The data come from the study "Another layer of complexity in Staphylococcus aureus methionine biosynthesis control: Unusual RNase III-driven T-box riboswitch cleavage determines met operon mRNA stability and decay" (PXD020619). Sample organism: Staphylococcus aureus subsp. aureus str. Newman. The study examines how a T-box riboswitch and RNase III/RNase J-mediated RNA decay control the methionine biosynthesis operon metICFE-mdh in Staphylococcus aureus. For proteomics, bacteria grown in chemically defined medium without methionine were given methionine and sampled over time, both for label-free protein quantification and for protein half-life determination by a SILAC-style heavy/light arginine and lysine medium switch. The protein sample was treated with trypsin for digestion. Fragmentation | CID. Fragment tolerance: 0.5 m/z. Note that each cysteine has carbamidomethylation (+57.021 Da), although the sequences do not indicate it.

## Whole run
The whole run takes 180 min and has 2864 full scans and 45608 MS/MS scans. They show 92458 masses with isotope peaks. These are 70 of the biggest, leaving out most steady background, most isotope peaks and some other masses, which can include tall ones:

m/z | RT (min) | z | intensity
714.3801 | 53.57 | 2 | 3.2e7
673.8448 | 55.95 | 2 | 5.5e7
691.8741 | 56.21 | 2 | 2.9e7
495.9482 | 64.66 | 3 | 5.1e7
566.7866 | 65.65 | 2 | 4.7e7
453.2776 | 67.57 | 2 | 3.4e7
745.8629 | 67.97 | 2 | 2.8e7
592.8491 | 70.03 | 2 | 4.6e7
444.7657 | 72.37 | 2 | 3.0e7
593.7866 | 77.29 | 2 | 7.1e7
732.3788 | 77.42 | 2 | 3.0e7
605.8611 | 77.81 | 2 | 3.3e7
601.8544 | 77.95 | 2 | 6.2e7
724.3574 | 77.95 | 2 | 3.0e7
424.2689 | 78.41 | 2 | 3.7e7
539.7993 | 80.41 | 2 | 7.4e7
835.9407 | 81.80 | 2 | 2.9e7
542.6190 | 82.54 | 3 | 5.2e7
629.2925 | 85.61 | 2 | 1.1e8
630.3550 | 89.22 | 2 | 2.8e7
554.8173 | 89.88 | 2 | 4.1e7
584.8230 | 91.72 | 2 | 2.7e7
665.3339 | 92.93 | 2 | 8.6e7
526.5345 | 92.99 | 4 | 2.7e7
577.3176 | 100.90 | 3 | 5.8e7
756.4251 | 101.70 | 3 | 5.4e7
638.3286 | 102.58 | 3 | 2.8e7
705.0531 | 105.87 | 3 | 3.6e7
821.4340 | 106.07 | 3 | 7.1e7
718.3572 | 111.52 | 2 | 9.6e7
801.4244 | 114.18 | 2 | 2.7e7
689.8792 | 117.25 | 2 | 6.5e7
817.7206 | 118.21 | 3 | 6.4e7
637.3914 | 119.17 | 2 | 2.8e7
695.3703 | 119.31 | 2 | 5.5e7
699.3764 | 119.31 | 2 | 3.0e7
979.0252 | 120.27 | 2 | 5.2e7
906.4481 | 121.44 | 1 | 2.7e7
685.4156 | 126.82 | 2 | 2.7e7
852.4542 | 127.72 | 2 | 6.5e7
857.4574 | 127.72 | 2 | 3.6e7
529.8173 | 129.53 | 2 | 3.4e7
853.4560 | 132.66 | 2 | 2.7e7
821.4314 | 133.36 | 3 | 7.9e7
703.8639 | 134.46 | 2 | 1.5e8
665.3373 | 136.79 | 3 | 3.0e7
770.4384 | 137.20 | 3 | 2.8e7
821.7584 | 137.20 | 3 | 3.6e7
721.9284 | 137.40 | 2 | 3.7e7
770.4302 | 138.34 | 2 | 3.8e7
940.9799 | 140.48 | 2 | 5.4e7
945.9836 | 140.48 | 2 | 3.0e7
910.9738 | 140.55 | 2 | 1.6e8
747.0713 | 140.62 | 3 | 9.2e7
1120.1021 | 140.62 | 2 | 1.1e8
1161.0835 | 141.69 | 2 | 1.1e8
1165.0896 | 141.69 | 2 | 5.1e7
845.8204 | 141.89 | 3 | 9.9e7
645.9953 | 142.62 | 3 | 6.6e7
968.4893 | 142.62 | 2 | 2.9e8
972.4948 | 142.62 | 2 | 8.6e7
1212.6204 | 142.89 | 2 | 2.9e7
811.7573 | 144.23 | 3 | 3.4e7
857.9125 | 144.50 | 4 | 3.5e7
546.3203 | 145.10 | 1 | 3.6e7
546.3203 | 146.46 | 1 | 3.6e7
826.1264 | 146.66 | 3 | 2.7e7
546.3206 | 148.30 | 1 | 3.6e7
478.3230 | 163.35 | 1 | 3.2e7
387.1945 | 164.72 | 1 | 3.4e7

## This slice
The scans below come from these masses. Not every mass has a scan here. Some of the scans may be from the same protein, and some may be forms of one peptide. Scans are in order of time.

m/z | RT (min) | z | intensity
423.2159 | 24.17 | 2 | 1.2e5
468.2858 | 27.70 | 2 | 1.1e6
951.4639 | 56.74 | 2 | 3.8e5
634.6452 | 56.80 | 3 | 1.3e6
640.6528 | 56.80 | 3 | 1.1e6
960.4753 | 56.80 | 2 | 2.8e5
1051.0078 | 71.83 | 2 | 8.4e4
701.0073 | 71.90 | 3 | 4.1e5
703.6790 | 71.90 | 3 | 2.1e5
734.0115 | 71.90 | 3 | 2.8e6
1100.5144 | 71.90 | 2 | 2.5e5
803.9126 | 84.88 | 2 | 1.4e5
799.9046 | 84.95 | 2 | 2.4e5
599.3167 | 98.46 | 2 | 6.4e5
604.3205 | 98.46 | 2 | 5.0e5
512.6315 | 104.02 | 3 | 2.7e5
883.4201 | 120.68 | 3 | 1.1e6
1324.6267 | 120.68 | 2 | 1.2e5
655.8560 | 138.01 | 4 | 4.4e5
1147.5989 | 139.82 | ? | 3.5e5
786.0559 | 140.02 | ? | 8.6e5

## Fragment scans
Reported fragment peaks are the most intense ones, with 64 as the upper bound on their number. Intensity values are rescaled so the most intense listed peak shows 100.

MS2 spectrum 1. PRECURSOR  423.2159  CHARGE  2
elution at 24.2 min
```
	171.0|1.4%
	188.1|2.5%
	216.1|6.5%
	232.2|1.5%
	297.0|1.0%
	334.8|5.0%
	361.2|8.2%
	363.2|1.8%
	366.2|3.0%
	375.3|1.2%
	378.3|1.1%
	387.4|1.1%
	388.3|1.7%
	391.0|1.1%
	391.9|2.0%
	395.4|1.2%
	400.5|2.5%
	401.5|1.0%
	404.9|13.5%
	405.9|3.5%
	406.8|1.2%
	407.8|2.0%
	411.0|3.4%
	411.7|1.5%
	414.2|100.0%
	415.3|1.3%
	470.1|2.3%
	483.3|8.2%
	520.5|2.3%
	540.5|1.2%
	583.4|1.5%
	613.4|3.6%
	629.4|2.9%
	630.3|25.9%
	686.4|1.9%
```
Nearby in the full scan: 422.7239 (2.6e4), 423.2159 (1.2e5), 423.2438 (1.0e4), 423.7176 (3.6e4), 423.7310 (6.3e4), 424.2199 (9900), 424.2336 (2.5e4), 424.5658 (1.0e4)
Proposed peptide: NTFGEAAK[+8.0142]
Reliability: 95%
Interpreted peaks: a2 188.1; b2 216.1; y7(2+) 366.2; p-H2O(2+) 414.2; y5 483.3; y6-NH3 613.4; y6 630.3

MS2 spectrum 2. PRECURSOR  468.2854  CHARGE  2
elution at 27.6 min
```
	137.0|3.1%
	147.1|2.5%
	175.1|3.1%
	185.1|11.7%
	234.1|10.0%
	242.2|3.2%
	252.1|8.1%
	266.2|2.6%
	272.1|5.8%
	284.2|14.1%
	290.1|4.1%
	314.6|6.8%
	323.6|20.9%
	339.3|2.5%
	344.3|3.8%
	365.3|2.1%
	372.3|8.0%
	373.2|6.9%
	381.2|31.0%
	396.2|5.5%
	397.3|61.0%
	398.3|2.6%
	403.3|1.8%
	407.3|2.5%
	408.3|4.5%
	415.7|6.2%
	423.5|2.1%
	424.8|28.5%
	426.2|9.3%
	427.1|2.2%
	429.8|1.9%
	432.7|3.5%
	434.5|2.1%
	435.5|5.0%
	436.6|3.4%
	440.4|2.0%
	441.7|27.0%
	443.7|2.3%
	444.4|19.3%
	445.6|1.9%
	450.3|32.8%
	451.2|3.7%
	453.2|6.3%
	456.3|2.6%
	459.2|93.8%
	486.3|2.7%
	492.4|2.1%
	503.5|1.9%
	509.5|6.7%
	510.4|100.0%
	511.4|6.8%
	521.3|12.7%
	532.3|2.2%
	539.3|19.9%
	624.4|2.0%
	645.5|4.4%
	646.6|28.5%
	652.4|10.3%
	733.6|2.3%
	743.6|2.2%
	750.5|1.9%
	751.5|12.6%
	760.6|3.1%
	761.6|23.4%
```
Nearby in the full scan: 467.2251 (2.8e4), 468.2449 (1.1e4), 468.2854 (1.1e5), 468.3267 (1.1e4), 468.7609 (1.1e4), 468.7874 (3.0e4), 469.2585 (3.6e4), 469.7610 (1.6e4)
Proposed peptide: unknown

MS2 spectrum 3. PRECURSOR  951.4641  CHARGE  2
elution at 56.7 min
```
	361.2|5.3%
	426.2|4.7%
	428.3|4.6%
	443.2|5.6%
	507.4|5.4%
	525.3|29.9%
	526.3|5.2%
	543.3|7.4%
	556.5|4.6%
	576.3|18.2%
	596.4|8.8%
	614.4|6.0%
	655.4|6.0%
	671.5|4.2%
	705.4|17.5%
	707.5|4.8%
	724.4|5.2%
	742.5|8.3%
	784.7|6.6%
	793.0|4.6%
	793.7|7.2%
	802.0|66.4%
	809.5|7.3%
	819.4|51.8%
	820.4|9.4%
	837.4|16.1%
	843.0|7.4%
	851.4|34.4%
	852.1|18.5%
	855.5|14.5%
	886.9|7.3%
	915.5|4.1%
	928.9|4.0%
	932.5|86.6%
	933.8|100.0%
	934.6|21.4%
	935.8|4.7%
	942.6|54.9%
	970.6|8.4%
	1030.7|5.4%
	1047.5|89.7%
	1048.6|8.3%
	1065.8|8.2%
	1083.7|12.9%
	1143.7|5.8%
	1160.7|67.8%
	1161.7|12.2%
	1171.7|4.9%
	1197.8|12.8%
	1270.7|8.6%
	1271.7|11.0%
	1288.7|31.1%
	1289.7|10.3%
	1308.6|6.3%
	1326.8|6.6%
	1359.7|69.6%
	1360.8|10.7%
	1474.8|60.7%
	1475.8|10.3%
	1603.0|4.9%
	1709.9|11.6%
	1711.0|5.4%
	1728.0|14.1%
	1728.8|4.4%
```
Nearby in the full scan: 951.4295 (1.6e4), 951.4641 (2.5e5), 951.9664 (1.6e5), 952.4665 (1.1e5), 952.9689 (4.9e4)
Proposed peptide: EAVKDAQLDINENTADR
Reliability: 99%
Interpreted peaks: y3 361.2; b4 428.3; b5-H2O 525.3; b5 543.3; y5 576.3; b6-H2O 596.4; b6 614.4; y12-H2O(2+) 671.5; y6 705.4; b7-H2O 724.4; b7 742.5; y14-H2O(2+) 793.0; y14(2+) 802.0; y7 819.4; y7 M+1 820.4; b8-H2O 837.4; y15(2+) 851.4; b8 855.5; y8-NH3 915.5; y8 932.5; p-H2O(2+) 942.6; b9 970.6; y9 1047.5; y9 M+1 1048.6; b10-H2O 1065.8; b10 1083.7; y10-NH3 1143.7; y10 1160.7; y10 M+1 1161.7; b11 1197.8; y11-H2O 1270.7; y11-NH3 1271.7; y11 1288.7; y11 M+1 1289.7; b12-H2O 1308.6; b12 1326.8; y12 1359.7; y12 M+1 1360.8; y13 1474.8; y13 M+1 1475.8; y14 1603.0; b16-H2O 1709.9; b16 1728.0; b16 M+1 1728.8

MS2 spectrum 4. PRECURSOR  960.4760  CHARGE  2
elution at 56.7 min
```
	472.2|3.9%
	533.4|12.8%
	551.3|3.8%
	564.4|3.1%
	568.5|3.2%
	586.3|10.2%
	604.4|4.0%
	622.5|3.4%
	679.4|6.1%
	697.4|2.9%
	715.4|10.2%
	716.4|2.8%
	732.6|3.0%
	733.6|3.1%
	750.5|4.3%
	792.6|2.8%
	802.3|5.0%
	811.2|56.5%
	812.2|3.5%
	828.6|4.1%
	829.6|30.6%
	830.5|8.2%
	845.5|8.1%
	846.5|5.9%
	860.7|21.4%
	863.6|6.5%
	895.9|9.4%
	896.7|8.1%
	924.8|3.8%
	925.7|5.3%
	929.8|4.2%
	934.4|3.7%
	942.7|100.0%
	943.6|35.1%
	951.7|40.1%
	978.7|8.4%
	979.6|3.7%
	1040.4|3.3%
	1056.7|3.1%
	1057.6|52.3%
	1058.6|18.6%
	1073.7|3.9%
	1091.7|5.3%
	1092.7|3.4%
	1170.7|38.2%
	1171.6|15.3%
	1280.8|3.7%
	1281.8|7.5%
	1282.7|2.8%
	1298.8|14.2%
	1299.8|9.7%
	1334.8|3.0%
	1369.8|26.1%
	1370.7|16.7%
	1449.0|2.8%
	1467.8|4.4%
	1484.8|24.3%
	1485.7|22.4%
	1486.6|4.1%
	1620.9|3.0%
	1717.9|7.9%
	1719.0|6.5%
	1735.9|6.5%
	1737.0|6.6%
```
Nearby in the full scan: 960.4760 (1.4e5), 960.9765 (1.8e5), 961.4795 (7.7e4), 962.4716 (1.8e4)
Proposed peptide: EAVK[+8.0142]DAQLDINENTADR[+10.0083]
Reliability: 99%
Interpreted peaks: b5-H2O 533.4; b5 551.3; y5-H2O 568.5; y5 586.3; b6-H2O 604.4; b6 622.5; y6-H2O 697.4; y6 715.4; y6 M+1 716.4; b7-H2O 732.6; b7-NH3 733.6; b7 750.5; y14(2+) or b15(2+) 811.2; y7 829.6; y7 M+1 830.5; b8-H2O 845.5; y15(2+) 860.7; b8 863.6; y16(2+) 895.9; y8 942.7; y8 M+1 943.6; p-H2O(2+) 951.7; b9 978.7; b9 M+1 979.6; y9 1057.6; y9 M+1 1058.6; b10-H2O 1073.7; b10 1091.7; b10 M+1 1092.7; y10 1170.7; y10 M+1 1171.6; y11-H2O 1280.8; y11-NH3 1281.8; y11-NH3 M+1 1282.7; y11 1298.8; y11 M+1 1299.8; b12 1334.8; y12 1369.8; y12 M+1 1370.7; y13-NH3 1467.8; y13 1484.8; y13 M+1 1485.7; b16-H2O 1717.9; b16 1735.9; b16 M+1 1737.0

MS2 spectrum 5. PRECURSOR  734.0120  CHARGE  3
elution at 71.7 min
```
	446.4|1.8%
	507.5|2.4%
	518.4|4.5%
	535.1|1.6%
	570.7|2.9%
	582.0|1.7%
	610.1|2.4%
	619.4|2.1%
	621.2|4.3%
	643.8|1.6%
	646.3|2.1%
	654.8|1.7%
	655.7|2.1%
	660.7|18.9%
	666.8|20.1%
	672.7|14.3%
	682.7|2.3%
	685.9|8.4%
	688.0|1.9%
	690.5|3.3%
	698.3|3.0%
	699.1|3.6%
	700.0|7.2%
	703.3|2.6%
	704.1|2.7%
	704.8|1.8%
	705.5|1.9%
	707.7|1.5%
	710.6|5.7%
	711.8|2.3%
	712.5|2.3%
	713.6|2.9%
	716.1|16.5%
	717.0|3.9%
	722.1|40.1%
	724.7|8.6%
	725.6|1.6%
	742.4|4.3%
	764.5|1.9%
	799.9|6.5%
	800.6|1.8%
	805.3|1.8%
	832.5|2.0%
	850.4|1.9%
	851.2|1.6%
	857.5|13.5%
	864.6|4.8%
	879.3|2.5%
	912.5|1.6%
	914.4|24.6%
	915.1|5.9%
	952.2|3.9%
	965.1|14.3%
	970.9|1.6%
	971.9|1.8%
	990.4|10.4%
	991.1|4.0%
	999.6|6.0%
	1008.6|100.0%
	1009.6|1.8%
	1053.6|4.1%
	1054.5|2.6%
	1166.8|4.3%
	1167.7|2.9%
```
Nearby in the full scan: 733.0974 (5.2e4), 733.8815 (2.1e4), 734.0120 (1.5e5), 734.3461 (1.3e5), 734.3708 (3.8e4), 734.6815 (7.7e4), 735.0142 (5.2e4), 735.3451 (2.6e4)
Proposed peptide: ALSTNDDIETACR[+10.0083]PFQEGR[+10.0083]
Reliability: 99%
Interpreted peaks: y9(2+) 570.7; y17-H2O(3+) 666.8; y17(3+) 672.7; y11(2+) 685.9; y12(2+) 742.4; y13(2+) 799.9; y14(2+) 857.5; y15(2+) 914.4; y16(2+) 965.1; y17(2+) or b18(2+) 1008.6

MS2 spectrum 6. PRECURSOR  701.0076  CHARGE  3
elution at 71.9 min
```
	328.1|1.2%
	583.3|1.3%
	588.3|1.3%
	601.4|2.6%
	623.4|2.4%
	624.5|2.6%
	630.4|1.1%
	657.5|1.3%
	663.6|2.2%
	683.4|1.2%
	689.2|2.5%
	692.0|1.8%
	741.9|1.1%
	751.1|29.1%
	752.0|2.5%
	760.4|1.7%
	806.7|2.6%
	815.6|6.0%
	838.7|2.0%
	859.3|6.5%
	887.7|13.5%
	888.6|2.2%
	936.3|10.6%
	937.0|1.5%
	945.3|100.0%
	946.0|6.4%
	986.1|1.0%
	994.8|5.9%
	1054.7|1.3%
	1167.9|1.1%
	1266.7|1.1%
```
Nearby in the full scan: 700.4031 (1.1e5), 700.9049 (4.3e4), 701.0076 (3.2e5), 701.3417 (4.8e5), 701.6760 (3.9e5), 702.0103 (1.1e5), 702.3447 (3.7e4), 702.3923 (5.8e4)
Proposed peptide: IVDGSEPLDNTSIHPESYK
Reliability: 99%
Interpreted peaks: b6 601.4; y5 623.4; y18(3+) 663.6; y13(2+) 751.1; y14-H2O(2+) 806.7; y14(2+) 815.6; y15(2+) 859.3; y16(2+) or b17-H2O(2+) 887.7; y17-H2O(2+) 936.3; y17(2+) 945.3; y18(2+) 994.8

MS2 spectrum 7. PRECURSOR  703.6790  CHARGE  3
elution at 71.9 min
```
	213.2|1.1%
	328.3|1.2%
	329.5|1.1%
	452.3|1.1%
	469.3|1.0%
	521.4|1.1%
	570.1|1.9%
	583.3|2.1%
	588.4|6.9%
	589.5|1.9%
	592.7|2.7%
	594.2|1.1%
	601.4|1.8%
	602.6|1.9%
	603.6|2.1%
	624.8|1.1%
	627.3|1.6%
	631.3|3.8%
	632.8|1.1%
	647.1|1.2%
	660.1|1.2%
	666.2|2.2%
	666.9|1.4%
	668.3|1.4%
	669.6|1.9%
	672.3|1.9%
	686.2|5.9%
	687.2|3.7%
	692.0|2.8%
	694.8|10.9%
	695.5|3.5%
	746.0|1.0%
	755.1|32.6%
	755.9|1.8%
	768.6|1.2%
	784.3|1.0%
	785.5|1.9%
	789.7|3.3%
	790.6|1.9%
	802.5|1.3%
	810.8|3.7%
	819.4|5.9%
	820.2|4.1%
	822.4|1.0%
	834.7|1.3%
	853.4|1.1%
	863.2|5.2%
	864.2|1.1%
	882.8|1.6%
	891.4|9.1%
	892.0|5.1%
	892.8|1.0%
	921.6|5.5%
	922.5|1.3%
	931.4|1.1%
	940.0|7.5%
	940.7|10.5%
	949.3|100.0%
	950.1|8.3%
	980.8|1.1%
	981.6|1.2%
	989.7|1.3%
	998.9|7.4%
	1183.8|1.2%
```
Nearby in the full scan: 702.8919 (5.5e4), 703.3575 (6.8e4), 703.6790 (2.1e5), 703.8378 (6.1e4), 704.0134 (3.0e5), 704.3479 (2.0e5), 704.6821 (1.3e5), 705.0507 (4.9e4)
Relative to scan 6, the neutral mass is about 8.01 Da heavier. Shifted by that mass, divided by the ion's charge: scan 6's y5 to 631.3, y13(2+) to 755.1, y14(2+) to 819.4, y15(2+) to 863.2, y17(2+) to 949.3.
Proposed peptide: IVDGSEPLDNTSIHPESYK[+8.0142]
Reliability: 99%
Interpreted peaks: y5 631.3; y18(3+) 666.2; y13(2+) 755.1; y14(2+) 819.4; y15(2+) 863.2; y16(2+) 891.4; y17-H2O(2+) 940.0; y17(2+) 949.3; y18(2+) 998.9

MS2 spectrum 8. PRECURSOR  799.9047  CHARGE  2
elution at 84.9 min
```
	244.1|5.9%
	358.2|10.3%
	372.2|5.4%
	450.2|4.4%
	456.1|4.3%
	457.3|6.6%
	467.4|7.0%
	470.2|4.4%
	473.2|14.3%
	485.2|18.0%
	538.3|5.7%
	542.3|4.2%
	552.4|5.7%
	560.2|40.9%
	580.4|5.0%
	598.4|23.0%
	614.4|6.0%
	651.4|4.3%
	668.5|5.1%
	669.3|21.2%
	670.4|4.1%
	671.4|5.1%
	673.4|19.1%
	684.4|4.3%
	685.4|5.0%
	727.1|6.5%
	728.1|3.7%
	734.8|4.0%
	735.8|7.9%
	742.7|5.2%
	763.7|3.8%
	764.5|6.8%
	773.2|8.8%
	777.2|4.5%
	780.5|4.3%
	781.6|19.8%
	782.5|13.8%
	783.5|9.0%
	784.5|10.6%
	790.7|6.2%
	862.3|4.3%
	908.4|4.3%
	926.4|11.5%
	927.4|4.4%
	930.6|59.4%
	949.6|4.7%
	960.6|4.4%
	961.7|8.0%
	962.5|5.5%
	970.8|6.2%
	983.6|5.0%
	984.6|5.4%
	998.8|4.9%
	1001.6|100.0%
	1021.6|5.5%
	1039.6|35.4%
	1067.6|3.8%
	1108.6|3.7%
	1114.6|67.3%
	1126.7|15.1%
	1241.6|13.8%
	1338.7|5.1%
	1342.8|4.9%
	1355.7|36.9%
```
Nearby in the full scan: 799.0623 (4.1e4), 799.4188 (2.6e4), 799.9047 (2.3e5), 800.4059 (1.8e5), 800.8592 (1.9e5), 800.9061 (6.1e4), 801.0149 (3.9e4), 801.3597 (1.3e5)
Proposed peptide: GAQDIIAEQISDNPK
Reliability: 99%
Interpreted peaks: y2 244.1; y3 358.2; b4 372.2; y4-NH3 456.1; a5 457.3; b5-H2O 467.4; y4 473.2; b5 485.2; y5-H2O 542.3; y5 560.2; b6-H2O 580.4; b6 598.4; y11(2+) 614.4; b7-H2O 651.4; b7 669.3; b7 M+1 670.4; y6 673.4; b8-H2O 780.5; b9 926.4; b9 M+1 927.4; y8 930.6; y9-H2O 983.6; y9-NH3 984.6; y9 1001.6; b10-H2O 1021.6; b10 1039.6; b11-H2O 1108.6; y10 1114.6; b11 1126.7; b12 1241.6; b13-NH3 1338.7; y12 1342.8; b13 1355.7

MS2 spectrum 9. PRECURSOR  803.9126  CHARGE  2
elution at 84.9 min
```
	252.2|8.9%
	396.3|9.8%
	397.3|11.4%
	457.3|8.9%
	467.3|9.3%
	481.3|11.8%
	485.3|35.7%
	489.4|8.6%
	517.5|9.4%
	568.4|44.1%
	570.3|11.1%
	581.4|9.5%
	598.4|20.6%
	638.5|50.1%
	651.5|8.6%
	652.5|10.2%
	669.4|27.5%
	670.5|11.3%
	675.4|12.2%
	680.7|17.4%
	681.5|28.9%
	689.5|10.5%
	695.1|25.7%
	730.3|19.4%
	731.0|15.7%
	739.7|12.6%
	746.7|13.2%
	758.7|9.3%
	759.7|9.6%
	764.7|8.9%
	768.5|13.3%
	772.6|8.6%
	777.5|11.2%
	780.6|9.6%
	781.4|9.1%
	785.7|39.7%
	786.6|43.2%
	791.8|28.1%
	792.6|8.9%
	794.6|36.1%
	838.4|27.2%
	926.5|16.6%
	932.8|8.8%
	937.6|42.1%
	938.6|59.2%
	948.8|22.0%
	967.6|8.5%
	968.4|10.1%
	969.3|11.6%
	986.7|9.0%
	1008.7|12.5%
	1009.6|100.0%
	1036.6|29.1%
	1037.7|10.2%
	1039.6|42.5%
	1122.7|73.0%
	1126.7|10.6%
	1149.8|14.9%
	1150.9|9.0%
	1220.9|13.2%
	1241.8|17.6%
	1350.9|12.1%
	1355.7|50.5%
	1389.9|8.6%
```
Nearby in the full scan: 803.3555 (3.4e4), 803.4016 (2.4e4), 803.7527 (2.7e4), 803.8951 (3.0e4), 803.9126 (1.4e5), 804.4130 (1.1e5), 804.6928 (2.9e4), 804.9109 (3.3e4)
Against scan 8, the neutral mass is about 8.02 Da heavier. Recurring here: that scan's b5, b6, b7, b9, b10, b11, b12 and b13. Moved by the same mass: scan 8's y2 to 252.2, y4 to 481.3, y5 to 568.4, y6 to 681.5, y8 to 938.6.
Proposed peptide: GAQDIIAEQISDNPK[+8.0142]
Reliability: 99%
Interpreted peaks: y2 252.2; a5 457.3; b5-H2O 467.3; y4 481.3; b5 485.3; y5 568.4; a6 570.3; b6-NH3 581.4; b6 598.4; b7-H2O 651.5; b7-NH3 652.5; b7 669.4; b7 M+1 670.5; y6 681.5; b8-H2O 780.6; p-H2O(2+) 794.6; b9 926.5; y8 938.6; y9 1009.6; b10 1039.6; y10 1122.7; b11 1126.7; b12 1241.8; y12 1350.9; b13 1355.7

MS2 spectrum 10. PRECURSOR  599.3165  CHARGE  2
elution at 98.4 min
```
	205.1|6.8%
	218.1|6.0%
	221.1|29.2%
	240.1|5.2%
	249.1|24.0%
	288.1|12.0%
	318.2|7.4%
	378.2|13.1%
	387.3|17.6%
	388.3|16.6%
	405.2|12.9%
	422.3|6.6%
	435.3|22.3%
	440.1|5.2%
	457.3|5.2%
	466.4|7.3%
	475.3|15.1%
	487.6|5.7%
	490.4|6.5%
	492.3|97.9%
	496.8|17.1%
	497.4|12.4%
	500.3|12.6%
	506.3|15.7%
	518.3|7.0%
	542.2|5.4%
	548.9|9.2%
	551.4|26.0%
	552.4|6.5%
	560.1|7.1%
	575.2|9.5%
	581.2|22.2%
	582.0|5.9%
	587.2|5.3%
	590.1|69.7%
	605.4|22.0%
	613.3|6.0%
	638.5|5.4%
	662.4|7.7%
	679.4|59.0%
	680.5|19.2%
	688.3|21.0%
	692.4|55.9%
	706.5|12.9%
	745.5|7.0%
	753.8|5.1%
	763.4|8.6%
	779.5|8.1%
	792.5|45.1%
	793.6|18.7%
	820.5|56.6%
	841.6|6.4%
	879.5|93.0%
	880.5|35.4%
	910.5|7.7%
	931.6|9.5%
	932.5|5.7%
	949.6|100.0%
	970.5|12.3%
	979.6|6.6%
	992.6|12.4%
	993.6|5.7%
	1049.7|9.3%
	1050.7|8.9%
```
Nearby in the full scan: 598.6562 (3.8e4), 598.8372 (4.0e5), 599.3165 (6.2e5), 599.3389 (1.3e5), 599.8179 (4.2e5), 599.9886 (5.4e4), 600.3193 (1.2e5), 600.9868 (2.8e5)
Proposed peptide: TFEQSIGFLR
Reliability: 99%
Interpreted peaks: a2 221.1; b2 249.1; y2 288.1; b3 378.2; y3 435.3; y4-NH3 or y8(2+) 475.3; y4 492.3; b4 506.3; y9(2+) 548.9; b5-H2O 575.2; p-H2O(2+) 590.1; y5 605.4; b6-H2O 688.3; y6 692.4; b6 706.5; b7-H2O 745.5; b7 763.4; y7 820.5; b8 910.5; y8-H2O 931.6; y8 949.6

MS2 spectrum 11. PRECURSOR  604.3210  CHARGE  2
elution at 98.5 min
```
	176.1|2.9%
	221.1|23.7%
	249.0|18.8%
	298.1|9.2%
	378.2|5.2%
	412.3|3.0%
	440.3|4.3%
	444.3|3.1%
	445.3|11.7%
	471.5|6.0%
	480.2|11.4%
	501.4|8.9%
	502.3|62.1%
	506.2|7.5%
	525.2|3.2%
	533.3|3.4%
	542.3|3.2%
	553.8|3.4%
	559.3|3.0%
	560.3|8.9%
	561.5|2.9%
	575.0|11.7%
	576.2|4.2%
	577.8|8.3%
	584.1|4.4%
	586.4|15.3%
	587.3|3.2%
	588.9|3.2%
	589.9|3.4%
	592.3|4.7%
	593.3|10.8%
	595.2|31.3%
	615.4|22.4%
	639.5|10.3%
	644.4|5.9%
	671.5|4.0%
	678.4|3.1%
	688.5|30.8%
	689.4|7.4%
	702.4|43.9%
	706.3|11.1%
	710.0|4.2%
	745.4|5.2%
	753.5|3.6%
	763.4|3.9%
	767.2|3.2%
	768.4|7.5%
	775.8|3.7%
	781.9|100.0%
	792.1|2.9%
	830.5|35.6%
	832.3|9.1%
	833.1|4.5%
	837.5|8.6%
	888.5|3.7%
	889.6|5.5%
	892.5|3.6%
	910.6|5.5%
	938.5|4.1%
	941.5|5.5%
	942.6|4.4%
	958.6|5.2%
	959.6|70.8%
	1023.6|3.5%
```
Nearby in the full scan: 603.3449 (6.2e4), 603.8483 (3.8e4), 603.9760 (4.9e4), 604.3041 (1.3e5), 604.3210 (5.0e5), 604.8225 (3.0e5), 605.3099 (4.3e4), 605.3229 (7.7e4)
Against scan 10, this peptide measures about 10.01 Da heavier. Shared peaks include scan 10's b2, b3, b4, b6, b7 and b8. Shifted by that mass: scan 10's y2 to 298.1, y3 to 445.3, y4 to 502.3, y5 to 615.4, y6 to 702.4.
Proposed peptide: TFEQSIGFLR[+10.0083]
Reliability: 99%
Interpreted peaks: a2 221.1; b2 249.0; y2 298.1; b3 378.2; y3 445.3; y8(2+) 480.2; y4 502.3; b4 506.2; y9(2+) 553.8; b5 593.3; p-H2O(2+) 595.2; y5 615.4; a6 678.4; y6 702.4; b6 706.3; b7-H2O 745.4; b7 763.4; y7 830.5; b8-H2O 892.5; b8 910.6; y8-H2O 941.5; y8 959.6; b9 1023.6

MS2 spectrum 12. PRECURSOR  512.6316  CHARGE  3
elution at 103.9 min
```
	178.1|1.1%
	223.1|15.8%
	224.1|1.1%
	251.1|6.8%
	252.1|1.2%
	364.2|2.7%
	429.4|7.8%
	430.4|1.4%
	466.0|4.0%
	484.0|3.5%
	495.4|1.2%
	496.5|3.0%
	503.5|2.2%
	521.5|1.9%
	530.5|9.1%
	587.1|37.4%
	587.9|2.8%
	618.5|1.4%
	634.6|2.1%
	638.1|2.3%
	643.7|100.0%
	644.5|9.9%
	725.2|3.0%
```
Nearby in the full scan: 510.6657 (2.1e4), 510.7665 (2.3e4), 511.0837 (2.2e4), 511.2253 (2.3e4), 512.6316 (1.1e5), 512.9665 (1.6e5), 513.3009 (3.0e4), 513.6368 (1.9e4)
Proposed peptide: SYILEAIKDSLKR
Reliability: 99%
Interpreted peaks: a2 223.1; b2 251.1; b3 364.2; y11(3+) 429.4; y8(2+) 466.0; y12(3+) 484.0; y4 503.5; y9(2+) 530.5; y10(2+) 587.1; y11-H2O(2+) 634.6; y11(2+) 643.7; y12(2+) 725.2

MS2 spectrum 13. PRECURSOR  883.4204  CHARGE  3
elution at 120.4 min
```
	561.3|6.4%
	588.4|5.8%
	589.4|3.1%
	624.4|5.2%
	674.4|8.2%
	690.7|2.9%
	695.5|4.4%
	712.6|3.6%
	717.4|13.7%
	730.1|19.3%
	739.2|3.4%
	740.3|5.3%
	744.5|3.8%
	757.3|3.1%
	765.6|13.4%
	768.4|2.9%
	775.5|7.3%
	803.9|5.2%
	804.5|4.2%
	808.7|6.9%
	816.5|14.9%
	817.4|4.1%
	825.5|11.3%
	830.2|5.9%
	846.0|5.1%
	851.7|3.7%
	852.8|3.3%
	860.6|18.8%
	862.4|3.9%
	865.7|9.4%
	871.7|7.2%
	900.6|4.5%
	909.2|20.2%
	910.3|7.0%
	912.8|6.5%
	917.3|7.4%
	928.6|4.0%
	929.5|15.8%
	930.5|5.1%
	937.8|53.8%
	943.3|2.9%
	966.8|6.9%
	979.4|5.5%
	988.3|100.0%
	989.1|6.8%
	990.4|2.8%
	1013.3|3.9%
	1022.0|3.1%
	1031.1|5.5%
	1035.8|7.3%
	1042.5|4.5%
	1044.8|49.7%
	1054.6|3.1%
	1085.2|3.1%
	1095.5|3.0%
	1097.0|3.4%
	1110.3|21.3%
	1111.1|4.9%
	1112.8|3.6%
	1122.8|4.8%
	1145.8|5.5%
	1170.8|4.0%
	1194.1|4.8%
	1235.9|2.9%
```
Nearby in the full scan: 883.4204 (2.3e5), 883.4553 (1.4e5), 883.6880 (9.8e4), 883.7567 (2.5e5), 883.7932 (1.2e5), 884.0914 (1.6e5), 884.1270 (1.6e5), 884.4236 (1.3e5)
Proposed peptide: GDADAMITGGTEAPITHMAIAGFSASR
Reliability: 99%
Interpreted peaks: b6 561.3; y6 624.4; b7 674.4; y7 695.5; y14(2+) 730.1; y15(2+) 765.6; b8 775.5; y8 808.7; y18(2+) 909.2; y19(2+) 937.8; y20(2+) 988.3; b11 990.4; y21(2+) 1044.8; y22(2+) 1110.3

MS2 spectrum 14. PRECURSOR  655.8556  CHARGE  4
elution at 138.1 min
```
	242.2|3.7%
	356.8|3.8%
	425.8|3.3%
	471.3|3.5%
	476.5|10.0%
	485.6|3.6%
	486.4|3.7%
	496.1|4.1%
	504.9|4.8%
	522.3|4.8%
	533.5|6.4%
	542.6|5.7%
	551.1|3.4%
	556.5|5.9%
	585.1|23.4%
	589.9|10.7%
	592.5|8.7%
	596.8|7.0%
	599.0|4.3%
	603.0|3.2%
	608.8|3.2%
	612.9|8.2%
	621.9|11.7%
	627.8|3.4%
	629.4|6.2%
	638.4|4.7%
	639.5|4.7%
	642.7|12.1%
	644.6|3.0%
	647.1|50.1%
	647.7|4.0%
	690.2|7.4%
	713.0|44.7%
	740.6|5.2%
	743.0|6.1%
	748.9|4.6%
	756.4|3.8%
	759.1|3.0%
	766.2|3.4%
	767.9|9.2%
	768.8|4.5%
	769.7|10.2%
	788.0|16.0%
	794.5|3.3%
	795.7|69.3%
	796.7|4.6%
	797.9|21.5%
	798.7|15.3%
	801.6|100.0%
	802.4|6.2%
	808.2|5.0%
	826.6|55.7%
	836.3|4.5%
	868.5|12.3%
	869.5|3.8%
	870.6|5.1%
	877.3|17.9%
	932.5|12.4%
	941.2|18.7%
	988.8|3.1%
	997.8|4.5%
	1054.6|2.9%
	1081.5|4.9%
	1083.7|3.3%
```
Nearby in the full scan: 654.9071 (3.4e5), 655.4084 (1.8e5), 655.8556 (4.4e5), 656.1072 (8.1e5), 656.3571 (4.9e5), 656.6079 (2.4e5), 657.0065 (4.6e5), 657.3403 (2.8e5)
Proposed peptide: SMTGHLLGATGGIEAIFSALSIK[+8.0142]DSK[+8.0142]
Reliability: 99%
Interpreted peaks: y2 242.2; y17(3+) 585.1; b13-H2O(2+) 589.9; b13(2+) 599.0; y11(2+) 612.9; y19-H2O(3+) 621.9; y13(2+) 713.0; y23(3+) 767.9; y14(2+) 769.7; y24-H2O(3+) 795.7; y15(2+) 797.9; y24(3+) 801.6; y16(2+) 826.6; b9 868.5; b9 M+1 869.5; y17(2+) or y8 877.3; y19-NH3(2+) or y19-H2O(2+) 932.5; y19(2+) 941.2; y20(2+) 997.8; b12 1083.7

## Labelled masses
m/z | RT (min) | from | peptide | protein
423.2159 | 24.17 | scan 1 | NTFGEAAK[+8.0142] | fabF
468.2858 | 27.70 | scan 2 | unknown | -
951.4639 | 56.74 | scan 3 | EAVKDAQLDINENTADR | fabF
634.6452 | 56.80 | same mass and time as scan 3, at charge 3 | EAVKDAQLDINENTADR | fabF
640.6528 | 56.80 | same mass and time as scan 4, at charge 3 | EAVK[+8.0142]DAQLDINENTADR[+10.0083] | fabF
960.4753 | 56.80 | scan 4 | EAVK[+8.0142]DAQLDINENTADR[+10.0083] | fabF
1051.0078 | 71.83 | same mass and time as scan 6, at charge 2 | IVDGSEPLDNTSIHPESYK | S1 RNA binding domain protein (A0A0H3KHW5)
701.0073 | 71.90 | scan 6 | IVDGSEPLDNTSIHPESYK | S1 RNA binding domain protein (A0A0H3KHW5)
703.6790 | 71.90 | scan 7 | IVDGSEPLDNTSIHPESYK[+8.0142] | S1 RNA binding domain protein (A0A0H3KHW5)
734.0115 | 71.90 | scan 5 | ALSTNDDIETACR[+10.0083]PFQEGR[+10.0083] | fabF
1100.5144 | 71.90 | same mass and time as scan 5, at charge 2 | ALSTNDDIETACR[+10.0083]PFQEGR[+10.0083] | fabF
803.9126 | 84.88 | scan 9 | GAQDIIAEQISDNPK[+8.0142] | S1 RNA binding domain protein (A0A0H3KHW5)
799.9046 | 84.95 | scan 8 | GAQDIIAEQISDNPK | S1 RNA binding domain protein (A0A0H3KHW5)
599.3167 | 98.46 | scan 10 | TFEQSIGFLR | S1 RNA binding domain protein (A0A0H3KHW5)
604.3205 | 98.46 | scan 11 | TFEQSIGFLR[+10.0083] | S1 RNA binding domain protein (A0A0H3KHW5)
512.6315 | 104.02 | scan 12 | SYILEAIKDSLKR | S1 RNA binding domain protein (A0A0H3KHW5)
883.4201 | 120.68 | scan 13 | GDADAMITGGTEAPITHMAIAGFSASR | fabF
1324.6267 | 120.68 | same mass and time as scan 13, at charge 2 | GDADAMITGGTEAPITHMAIAGFSASR | fabF
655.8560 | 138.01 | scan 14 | SMTGHLLGATGGIEAIFSALSIK[+8.0142]DSK[+8.0142] | fabF
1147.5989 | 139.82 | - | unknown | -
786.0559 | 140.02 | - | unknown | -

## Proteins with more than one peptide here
- Scans 1, 3, 4, 5, 13 and 14: 5 peptides of 3-oxoacyl-[acyl-carrier-protein] synthase 2 (fabF, Q5TKS0). These scans cover residues 78-94, 175-220, 314-321 and 330-355 of its 403 residues.
- Scans 6, 7, 8, 9, 10, 11 and 12: 4 peptides of S1 RNA binding domain protein (NWMN_1969, A0A0H3KHW5). These scans cover residues 159-173, 261-273 and 535-563 of its 716 residues.